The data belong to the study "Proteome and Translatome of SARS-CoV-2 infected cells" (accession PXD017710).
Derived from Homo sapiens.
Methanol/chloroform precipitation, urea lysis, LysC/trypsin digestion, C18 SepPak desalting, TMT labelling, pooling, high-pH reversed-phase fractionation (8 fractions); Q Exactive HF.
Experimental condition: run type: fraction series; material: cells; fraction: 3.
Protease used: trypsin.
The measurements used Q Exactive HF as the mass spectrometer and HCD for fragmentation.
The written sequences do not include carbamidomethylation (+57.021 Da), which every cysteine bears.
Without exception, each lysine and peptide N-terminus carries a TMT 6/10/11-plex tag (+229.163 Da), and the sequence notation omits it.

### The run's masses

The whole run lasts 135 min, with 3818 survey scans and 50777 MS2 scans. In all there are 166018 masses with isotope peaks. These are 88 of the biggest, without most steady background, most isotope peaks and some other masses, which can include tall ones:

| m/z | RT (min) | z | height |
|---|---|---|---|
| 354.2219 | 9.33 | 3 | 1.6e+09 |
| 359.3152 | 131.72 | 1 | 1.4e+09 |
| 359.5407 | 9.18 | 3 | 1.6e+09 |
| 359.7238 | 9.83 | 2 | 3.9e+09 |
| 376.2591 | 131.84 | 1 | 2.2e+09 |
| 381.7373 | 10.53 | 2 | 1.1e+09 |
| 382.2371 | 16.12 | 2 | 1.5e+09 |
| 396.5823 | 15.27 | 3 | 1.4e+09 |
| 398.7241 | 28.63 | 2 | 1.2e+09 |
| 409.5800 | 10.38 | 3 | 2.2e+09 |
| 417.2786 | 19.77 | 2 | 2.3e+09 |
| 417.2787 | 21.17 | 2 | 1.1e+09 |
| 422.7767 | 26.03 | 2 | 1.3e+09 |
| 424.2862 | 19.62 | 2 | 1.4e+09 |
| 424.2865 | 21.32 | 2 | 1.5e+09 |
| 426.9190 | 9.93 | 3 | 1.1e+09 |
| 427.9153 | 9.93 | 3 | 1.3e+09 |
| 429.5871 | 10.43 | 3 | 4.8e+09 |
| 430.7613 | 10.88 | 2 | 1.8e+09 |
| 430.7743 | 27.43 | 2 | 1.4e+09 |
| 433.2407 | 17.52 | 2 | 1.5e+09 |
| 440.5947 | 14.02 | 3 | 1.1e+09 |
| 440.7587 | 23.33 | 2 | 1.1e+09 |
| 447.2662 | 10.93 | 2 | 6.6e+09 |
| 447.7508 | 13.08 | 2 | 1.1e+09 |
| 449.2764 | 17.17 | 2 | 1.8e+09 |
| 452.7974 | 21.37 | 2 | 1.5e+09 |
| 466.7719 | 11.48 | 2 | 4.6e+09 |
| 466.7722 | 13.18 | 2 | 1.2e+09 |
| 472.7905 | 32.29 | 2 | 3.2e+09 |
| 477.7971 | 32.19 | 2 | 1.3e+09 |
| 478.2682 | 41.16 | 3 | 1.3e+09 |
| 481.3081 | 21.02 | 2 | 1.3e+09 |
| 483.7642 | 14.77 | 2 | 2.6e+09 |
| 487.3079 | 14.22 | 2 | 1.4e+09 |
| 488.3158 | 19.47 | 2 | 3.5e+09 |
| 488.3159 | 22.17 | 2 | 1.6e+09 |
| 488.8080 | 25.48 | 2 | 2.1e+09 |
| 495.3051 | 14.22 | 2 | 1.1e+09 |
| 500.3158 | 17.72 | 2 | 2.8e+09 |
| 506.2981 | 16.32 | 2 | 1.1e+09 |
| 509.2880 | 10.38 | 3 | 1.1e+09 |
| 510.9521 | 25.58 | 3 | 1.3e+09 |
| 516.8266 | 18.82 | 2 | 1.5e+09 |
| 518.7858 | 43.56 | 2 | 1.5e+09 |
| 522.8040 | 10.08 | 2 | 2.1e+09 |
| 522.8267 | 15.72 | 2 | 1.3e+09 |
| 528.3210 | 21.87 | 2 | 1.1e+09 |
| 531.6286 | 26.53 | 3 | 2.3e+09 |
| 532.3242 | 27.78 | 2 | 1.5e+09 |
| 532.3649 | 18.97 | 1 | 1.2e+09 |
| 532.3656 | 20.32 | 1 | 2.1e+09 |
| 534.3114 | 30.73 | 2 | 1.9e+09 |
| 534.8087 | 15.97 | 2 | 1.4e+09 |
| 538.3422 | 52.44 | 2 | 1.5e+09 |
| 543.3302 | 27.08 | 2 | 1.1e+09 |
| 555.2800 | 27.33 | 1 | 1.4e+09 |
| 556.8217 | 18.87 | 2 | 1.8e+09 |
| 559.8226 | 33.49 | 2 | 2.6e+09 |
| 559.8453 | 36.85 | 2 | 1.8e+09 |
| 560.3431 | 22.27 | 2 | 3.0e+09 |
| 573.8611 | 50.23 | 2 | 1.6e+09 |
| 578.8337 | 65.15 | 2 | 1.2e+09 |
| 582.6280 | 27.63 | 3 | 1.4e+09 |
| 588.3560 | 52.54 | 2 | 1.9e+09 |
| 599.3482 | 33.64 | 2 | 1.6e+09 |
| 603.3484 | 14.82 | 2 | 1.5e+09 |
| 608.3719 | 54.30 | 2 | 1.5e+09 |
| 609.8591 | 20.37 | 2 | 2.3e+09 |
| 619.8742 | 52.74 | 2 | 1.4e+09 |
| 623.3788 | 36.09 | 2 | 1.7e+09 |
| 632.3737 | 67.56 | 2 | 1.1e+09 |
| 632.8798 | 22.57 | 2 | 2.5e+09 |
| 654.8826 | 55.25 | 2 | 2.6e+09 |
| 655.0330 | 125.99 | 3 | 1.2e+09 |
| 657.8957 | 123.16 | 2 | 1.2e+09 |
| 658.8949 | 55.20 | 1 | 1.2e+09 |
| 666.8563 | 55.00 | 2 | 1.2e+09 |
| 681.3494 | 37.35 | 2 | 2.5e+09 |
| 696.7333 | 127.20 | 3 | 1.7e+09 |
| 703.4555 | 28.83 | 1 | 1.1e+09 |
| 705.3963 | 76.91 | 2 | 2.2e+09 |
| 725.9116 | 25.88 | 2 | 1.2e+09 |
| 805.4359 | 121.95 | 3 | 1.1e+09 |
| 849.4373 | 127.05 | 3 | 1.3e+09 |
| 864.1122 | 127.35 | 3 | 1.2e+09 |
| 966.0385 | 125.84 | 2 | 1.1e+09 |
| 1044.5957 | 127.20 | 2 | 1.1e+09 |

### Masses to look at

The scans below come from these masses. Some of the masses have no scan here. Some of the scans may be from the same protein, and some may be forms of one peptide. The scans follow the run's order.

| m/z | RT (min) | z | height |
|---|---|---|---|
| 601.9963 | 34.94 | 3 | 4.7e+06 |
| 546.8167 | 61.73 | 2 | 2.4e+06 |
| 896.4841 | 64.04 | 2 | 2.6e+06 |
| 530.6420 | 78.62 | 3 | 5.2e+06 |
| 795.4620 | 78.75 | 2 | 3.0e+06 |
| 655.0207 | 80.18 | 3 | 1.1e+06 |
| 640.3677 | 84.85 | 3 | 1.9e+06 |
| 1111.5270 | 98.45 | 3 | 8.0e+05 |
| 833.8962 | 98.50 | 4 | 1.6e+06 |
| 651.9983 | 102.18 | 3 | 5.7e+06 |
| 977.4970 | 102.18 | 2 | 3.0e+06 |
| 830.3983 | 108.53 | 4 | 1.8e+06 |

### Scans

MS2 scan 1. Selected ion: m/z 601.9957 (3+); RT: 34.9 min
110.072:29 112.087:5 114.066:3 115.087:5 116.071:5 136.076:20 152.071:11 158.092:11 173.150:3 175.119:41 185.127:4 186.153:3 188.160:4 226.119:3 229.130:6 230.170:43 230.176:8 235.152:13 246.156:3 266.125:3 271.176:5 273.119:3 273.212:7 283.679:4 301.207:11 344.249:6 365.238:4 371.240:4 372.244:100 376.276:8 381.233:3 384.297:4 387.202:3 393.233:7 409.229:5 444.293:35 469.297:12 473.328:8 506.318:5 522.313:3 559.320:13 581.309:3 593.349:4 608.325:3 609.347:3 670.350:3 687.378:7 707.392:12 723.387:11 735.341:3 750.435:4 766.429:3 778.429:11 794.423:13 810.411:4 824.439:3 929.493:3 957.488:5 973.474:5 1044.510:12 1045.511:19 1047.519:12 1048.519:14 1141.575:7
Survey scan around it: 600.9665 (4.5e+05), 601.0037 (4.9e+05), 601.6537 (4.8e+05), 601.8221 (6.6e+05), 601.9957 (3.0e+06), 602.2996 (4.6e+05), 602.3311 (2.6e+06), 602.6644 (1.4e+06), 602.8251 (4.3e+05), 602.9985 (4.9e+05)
Peptide candidates:
1. AAPPPPGYHQN[+0.9840]GVIR: very high
Protein: Unconventional myosin-Ie (MYO1E, Q12965)
Assignments: {"Imm-H": 110.072, "Imm-R-NH3": 112.087, "Imm-Y": 136.076, "y1-NH3": 158.092, "y1": 175.119, "intact tag": 230.170, "int(HQ)": 266.125, "y2-NH3": 271.176, "a1": 273.212, "b1": 301.207, "a2": 344.249, "b2": 372.244, "y4": 444.293, "b3": 469.297, "y5": 559.320, "y6-NH3": 670.350, "y6": 687.378, "y7": 824.439, "y10": 1141.575}

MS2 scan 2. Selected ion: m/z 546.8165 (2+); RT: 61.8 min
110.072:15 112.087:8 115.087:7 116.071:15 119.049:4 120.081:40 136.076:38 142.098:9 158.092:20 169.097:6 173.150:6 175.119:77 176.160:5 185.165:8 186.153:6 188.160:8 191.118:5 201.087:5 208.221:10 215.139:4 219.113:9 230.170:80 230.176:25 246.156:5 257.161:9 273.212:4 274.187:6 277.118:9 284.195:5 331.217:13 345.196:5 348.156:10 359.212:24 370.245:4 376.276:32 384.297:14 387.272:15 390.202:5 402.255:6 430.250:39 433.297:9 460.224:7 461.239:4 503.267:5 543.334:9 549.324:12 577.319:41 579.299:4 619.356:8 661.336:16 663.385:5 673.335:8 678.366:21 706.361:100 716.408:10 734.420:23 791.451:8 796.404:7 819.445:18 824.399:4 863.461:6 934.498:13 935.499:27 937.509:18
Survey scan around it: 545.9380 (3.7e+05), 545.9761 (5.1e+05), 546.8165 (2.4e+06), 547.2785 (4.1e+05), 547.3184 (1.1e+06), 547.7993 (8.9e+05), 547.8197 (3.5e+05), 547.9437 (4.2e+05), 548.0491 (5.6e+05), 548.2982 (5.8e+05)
Peptide candidates:
1. EAFELVR: very high
Protein: Alanine--glyoxylate aminotransferase 2, mitochondrial (AGXT2, Q9BYV1)
Assignments: {"Imm-R-NH3": 112.087, "Imm-F": 120.081, "y1-NH3": 158.092, "y1": 175.119, "int(AF-CO)": 191.118, "int(AF)": 219.113, "intact tag": 230.170, "y2-NH3": 257.161, "y2": 274.187, "int(FE)": 277.118, "a1": 331.217, "int(AFE)": 348.156, "b1": 359.212, "y3-NH3": 370.245, "y3": 387.272, "int(FEL)": 390.202, "a2": 402.255, "b2": 430.250, "int(AFEL)": 461.239, "a3": 549.324, "b3": 577.319, "y5": 663.385, "a4": 678.366, "b4": 706.361, "y6-H2O": 716.408, "y6": 734.420, "a5": 791.451, "b5": 819.445}

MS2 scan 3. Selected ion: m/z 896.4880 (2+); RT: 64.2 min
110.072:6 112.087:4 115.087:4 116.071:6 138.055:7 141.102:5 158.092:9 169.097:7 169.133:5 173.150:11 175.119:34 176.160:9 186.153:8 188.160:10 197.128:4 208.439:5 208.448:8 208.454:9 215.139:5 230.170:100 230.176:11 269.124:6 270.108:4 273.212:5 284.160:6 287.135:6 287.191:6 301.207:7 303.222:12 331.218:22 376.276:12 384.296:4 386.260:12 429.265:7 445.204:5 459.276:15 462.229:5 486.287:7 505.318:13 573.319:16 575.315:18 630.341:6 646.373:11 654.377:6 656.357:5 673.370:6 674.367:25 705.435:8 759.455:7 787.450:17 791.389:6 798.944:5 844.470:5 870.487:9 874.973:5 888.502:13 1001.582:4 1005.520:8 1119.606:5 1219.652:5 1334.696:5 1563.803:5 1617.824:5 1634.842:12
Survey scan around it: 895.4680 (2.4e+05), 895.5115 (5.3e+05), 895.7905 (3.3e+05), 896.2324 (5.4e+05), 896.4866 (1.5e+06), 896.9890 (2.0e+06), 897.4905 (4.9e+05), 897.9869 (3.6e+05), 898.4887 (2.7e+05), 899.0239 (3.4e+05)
Peptide candidates:
1. TQNTITISELGTER: very high
Protein: Phospholipid-transporting ATPase IC (ATP8B1, O43520)
Assignments: {"Imm-R-NH3": 112.087, "y1-NH3": 158.092, "y1": 175.119, "intact tag": 230.170, "y2-NH3": 287.135, "a1": 303.222, "b1": 331.218, "y4-NH3": 445.204, "b2": 459.276, "y4": 462.229, "b3": 573.319, "y5": 575.315, "a4": 646.373, "b4-H2O": 656.357, "b4": 674.367, "a5": 759.455, "b5": 787.450, "y7": 791.389, "b6-H2O": 870.487, "b6": 888.502, "b7": 1001.582, "y9": 1005.520, "y11": 1219.652}

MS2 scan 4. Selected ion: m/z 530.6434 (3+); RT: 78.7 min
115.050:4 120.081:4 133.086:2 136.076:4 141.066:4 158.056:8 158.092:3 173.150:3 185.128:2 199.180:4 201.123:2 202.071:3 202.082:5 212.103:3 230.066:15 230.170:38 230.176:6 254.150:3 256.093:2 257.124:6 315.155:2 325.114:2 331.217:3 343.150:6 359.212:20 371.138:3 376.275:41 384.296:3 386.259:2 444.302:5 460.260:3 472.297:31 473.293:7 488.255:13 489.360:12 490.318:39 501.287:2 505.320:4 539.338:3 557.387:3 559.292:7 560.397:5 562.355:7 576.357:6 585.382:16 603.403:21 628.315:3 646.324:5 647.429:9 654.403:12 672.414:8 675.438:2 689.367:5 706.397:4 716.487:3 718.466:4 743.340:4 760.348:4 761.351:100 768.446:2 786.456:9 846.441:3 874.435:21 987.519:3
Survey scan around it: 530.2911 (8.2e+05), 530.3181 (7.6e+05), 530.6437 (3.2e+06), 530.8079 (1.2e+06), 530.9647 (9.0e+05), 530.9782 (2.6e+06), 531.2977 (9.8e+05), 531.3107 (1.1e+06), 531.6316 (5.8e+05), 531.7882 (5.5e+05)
Peptide candidates:
1. EEASDLLLNK: very high
Protein: Unconventional myosin-Ie (MYO1E, Q12965)
Assignments: {"intact tag": 230.170, "a1": 331.217, "b1": 359.212, "y1": 376.275, "a2": 460.260, "y2-NH3": 473.293, "b2": 488.255, "y2": 490.318, "b3": 559.292, "y3": 603.403, "b4-H2O": 628.315, "b4": 646.324, "y4": 716.487, "b5-H2O": 743.340, "b5": 761.351, "a6": 846.441, "b6": 874.435, "b7": 987.519}

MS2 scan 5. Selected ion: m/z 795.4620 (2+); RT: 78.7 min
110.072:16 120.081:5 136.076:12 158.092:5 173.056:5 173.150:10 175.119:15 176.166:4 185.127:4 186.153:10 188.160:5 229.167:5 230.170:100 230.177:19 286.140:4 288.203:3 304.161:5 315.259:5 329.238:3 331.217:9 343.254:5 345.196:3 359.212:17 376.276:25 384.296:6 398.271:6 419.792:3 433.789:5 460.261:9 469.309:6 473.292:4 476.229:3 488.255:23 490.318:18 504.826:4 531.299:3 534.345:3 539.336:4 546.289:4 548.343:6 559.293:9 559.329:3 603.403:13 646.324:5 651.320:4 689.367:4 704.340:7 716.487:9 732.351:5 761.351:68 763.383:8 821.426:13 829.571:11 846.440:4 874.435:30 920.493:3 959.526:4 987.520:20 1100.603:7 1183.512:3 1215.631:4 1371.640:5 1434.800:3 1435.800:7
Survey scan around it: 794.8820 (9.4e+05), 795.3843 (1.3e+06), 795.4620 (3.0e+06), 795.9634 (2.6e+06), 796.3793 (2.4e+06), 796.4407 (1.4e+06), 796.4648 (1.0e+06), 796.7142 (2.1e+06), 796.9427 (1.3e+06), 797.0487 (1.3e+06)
Same neutral mass as scan 4, in a different charge state and at about the same time. Recurring here: that scan's b4, b5, b6, b7, y1, y2, y3 and y4.
Peptide candidates:
1. EEASDLLLNK: very high
Protein: Unconventional myosin-Ie (MYO1E, Q12965)
Assignments: {"intact tag": 230.170, "a1": 331.217, "b1": 359.212, "y1": 376.276, "a2": 460.261, "y2-NH3": 473.292, "b2": 488.255, "y2": 490.318, "a3": 531.299, "b3": 559.293, "y3": 603.403, "b4": 646.324, "y4": 716.487, "b5": 761.351, "y5": 829.571, "a6": 846.440, "b6": 874.435, "a7": 959.526, "b7": 987.520, "b8": 1100.603}

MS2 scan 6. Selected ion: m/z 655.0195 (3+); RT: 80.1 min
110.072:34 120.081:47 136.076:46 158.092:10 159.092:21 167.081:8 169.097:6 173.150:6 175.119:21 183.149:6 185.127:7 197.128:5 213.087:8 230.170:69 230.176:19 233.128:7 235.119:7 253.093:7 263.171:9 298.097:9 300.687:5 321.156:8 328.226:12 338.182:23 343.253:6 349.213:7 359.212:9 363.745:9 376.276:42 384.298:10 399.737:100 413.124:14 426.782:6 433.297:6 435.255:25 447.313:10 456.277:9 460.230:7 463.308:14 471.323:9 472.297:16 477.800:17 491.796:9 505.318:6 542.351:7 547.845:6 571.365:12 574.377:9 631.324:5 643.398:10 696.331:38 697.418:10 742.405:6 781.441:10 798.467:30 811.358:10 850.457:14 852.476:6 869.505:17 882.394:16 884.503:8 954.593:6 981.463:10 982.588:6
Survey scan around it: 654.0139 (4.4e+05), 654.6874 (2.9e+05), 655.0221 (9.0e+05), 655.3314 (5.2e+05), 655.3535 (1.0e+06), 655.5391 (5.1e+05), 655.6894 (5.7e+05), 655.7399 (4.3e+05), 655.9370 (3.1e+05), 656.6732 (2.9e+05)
Peptide candidates:
1. RSPLDAIVADGTAEYR: very high
Protein: Phospholipid-transporting ATPase IC (ATP8B1, O43520)
Assignments: {"Imm-Y": 136.076, "y1-NH3": 158.092, "y1": 175.119, "int(AI)": 185.127, "intact tag": 230.170, "y2-NH3": 321.156, "y2": 338.182, "b5++": 399.737, "b6++": 435.255, "b2-NH3": 456.277, "b7++": 491.796, "y6": 696.331, "b5-NH3": 781.441, "b5": 798.467, "y7": 811.358, "b6-NH3": 852.476, "b6": 869.505, "y8": 882.394, "a7": 954.593, "y9": 981.463, "b7": 982.588}

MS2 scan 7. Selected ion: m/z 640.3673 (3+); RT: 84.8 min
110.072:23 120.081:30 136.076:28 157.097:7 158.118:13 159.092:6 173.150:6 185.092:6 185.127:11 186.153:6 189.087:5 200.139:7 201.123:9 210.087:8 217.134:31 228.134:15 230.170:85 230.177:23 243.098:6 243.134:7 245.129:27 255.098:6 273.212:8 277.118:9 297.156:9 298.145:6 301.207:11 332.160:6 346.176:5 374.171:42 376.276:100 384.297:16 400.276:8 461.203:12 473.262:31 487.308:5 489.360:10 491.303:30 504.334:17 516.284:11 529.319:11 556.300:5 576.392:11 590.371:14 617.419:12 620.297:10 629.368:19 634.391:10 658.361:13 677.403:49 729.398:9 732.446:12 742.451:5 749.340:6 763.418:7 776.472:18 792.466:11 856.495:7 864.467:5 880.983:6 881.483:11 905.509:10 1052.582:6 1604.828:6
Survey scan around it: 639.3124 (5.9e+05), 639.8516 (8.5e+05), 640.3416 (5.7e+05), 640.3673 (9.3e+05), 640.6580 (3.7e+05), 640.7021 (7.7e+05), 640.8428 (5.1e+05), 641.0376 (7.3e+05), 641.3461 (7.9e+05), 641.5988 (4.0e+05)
Peptide candidates:
1. AVEEAERLSESLK: very high
Protein: Ubiquitin carboxyl-terminal hydrolase 8 (USP8, P40818)
Assignments: {"intact tag": 230.170, "a1": 273.212, "b1": 301.207, "y1": 376.276, "b2": 400.276, "y2": 489.360, "b3": 529.319, "y3": 576.392, "b4": 658.361, "b5": 729.398, "y5": 792.466}

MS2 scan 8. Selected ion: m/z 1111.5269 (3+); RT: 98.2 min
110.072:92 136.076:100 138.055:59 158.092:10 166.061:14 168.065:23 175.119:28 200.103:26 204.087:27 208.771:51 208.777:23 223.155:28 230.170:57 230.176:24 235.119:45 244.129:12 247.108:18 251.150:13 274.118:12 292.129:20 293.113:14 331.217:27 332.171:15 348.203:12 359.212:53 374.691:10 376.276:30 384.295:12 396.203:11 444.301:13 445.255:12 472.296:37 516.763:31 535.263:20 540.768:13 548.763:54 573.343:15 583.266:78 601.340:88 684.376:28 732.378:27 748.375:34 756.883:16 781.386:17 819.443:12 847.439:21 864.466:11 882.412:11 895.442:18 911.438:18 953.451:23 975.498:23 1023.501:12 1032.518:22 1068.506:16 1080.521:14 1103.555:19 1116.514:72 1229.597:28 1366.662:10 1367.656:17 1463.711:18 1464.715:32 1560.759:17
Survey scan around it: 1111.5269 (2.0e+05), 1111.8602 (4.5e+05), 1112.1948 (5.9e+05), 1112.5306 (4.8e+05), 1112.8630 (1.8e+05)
Peptide candidates:
1. EIEM[+15.9949]YQGAAQYENPPHIYALADNMYR: very high
Protein: Unconventional myosin-Ie (MYO1E, Q12965)
Assignments: {"Imm-H": 110.072, "Imm-Y": 136.076, "y1-NH3": 158.092, "y1": 175.119, "int(AQ)": 200.103, "int(HI-CO)": 223.155, "intact tag": 230.170, "int(PH)": 235.119, "int(HI)": 251.150, "int(YQ)": 292.129, "int(YE)": 293.113, "a1": 331.217, "int(PPH)": 332.171, "int(PHI)": 348.203, "b1": 359.212, "a2": 444.301, "int(PPHI)": 445.255, "b2": 472.296, "a3": 573.343, "y4": 583.266, "b3": 601.340, "b4-CH4SO": 684.376, "b4": 748.375, "b5-CH4SO": 847.439, "y7": 882.412, "b5": 911.438, "y8": 953.451, "b6-CH4SO": 975.498, "b7-CH4SO": 1032.518, "b8-CH4SO": 1103.555, "y9": 1116.514, "y10": 1229.597, "b10": 1366.662, "b10 13C": 1367.656, "y12": 1463.711, "y13": 1560.759}

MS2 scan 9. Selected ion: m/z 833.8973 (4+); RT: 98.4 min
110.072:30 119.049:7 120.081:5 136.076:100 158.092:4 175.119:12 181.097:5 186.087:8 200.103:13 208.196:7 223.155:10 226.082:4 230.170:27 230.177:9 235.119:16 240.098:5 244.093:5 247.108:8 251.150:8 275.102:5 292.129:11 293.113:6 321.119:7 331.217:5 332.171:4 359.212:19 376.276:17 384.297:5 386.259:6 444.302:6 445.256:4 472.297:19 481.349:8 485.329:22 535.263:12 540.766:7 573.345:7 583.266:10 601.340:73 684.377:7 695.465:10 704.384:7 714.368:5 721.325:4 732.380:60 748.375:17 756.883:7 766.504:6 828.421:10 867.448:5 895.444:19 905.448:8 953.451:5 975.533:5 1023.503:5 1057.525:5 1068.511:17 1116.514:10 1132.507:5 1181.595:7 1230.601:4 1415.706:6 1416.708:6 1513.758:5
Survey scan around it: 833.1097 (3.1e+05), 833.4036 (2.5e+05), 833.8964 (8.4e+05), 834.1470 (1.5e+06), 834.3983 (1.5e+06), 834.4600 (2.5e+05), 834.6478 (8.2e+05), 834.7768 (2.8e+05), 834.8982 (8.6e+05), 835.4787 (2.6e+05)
Same neutral mass as scan 8, in a different charge state and at about the same time. A modification may sit on another residue here, which would move the fragments between the two sites. The peaks in common include scan 8's b1, b2, b3 and y1.
Peptide candidates:
1. EIEMYQGAAQYENPPHIYALADNM[+15.9949]YR: low
2. EIEMYQGAAQYENPPH[+15.9949]IYALADNMYR: very low
3. EIEMYQGAAQYENP[+15.9949]PHIYALADNMYR: very low
4. EIEMYQGAAQYENPP[+15.9949]HIYALADNMYR: very low
The fragments leave the site open.
Protein: Unconventional myosin-Ie (MYO1E, Q12965)
Assignments for the first candidate: {"Imm-H": 110.072, "Imm-Y": 136.076, "y1-NH3": 158.092, "y1": 175.119, "int(QG)": 186.087, "int(AQ)": 200.103, "int(HI-CO)": 223.155, "int(EN-H2O)": 226.082, "intact tag": 230.170, "int(PH)": 235.119, "int(EN)": 244.093, "int(HI)": 251.150, "int(YE-H2O)": 275.102, "int(YQ)": 292.129, "int(YE)": 293.113, "a1": 331.217, "int(PPH)": 332.171, "b1": 359.212, "a2": 444.302, "int(PPHI)": 445.256, "b2": 472.297, "y4-CH4SO": 535.263, "a3": 573.345, "b3": 601.340, "a4": 704.384, "b4-H2O": 714.368, "y6-CH4SO": 721.325, "b4": 732.380, "a5": 867.448, "b5": 895.444, "y8-CH4SO": 905.448, "b6": 1023.503, "y9-CH4SO": 1068.511, "y9": 1132.507, "y10-CH4SO": 1181.595, "y12-CH4SO": 1415.706, "y12-CH4SO 13C": 1416.708}

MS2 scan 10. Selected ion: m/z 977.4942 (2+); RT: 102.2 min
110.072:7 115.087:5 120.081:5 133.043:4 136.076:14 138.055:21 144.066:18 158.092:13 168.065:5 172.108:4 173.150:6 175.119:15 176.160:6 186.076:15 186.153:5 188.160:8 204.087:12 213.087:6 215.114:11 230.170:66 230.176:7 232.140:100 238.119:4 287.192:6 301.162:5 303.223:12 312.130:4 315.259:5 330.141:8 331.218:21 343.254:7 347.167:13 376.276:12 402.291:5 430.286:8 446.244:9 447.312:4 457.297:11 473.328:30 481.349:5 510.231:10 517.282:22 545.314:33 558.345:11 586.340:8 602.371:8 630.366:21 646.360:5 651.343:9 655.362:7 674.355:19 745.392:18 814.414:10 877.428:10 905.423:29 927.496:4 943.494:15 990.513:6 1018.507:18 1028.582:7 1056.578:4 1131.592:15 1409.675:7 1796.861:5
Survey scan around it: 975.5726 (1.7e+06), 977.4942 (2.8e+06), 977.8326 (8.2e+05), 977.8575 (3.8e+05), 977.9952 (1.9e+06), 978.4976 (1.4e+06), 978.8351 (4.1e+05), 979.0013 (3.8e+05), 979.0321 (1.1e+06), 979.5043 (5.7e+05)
Peptide candidates:
1. TVDEACLLLAEYN[+0.9840]GR: very high
Protein: Regulation of nuclear pre-mRNA domain-containing protein 1B (RPRD1B, Q9NQG5)
Assignments: {"Imm-C(cam)": 133.043, "Imm-Y": 136.076, "y1-NH3": 158.092, "y1": 175.119, "y2-NH3": 215.114, "intact tag": 230.170, "y2": 232.140, "a1": 303.223, "y3-NH3": 330.141, "b1": 331.218, "y3": 347.167, "a2": 402.291, "b2": 430.286, "y4": 510.231, "b3": 545.314, "a4": 646.360, "b4": 674.355, "b5": 745.392, "a6": 877.428, "b6": 905.423, "a7": 990.513, "b7": 1018.507, "b8": 1131.592, "y12": 1409.675}

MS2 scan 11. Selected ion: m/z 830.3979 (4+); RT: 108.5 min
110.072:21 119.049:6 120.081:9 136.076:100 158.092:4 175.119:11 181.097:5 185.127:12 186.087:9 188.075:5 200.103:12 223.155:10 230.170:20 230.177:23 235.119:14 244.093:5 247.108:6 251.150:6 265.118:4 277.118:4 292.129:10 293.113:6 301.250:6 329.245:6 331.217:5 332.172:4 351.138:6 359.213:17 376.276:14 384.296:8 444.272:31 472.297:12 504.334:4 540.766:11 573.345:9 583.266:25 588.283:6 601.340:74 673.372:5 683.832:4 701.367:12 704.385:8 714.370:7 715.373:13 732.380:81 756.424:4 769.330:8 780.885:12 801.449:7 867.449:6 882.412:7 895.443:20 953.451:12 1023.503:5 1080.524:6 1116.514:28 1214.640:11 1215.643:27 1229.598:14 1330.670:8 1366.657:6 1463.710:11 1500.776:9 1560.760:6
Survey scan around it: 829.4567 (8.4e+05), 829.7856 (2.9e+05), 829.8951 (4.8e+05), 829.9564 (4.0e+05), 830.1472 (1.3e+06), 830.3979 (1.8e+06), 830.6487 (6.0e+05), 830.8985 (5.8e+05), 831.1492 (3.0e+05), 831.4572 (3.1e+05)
Peptide candidates:
1. EIEMYQGAAQYENPPHIYALADNMYR isolated at M+2: very high
Protein: Unconventional myosin-Ie (MYO1E, Q12965)
Assignments: {"Imm-H": 110.072, "Imm-Y": 136.076, "y1-NH3": 158.092, "y1": 175.119, "int(AL)": 185.127, "int(QG)": 186.087, "int(AQ)": 200.103, "int(HI-CO)": 223.155, "intact tag": 230.170, "int(PH)": 235.119, "int(EN)": 244.093, "int(HI)": 251.150, "int(YE-CO)": 265.118, "int(YQ)": 292.129, "int(YE)": 293.113, "a1": 331.217, "int(PPH)": 332.172, "b1": 359.213, "b2": 472.297, "a3": 573.345, "y4": 583.266, "b3": 601.340, "y11++": 683.832, "a4": 704.385, "b4-H2O": 714.370, "b4-H2O 13C": 715.373, "b4": 732.380, "y6": 769.330, "y13++": 780.885, "a5": 867.449, "y7": 882.412, "b5": 895.443, "y8": 953.451, "b6": 1023.503, "b7": 1080.524, "y9": 1116.514, "y10": 1229.598, "y11": 1366.657, "y12": 1463.710, "y13": 1560.760}

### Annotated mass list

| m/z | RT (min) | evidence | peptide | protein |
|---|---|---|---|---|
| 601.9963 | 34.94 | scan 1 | AAPPPPGYHQN[+0.9840]GVIR | MYO1E |
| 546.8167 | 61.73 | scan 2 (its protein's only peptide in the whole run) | EAFELVR | AGXT2 (rests on one peptide) |
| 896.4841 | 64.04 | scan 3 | TQNTITISELGTER | ATP8B1 |
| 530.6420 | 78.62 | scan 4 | EEASDLLLNK | MYO1E |
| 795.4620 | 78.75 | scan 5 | EEASDLLLNK | MYO1E |
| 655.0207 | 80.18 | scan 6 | RSPLDAIVADGTAEYR | ATP8B1 |
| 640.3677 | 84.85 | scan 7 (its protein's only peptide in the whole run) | AVEEAERLSESLK | USP8 (rests on one peptide) |
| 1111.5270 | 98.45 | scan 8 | EIEM[+15.9949]YQGAAQYENPPHIYALADNMYR | MYO1E |
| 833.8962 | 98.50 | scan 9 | EIEMYQGAAQYENPPHIYALADNM[+15.9949]YR (site uncertain) | MYO1E |
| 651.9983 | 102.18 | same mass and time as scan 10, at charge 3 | TVDEACLLLAEYN[+0.9840]GR | RPRD1B |
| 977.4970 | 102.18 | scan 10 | TVDEACLLLAEYN[+0.9840]GR | RPRD1B |
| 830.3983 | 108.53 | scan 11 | EIEMYQGAAQYENPPHIYALADNMYR isolated at M+2 | MYO1E |

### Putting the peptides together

- Scans 1, 4, 5, 8, 9 and 11: 3 peptides of Unconventional myosin-Ie (MYO1E, Q12965). These scans cover residues 72-97, 720-729 and 954-968 of its 1108 residues.
- Scans 3 and 6: 2 peptides of Phospholipid-transporting ATPase IC (ATP8B1, O43520). These scans cover residues 573-586 and 1231-1246 of its 1251 residues.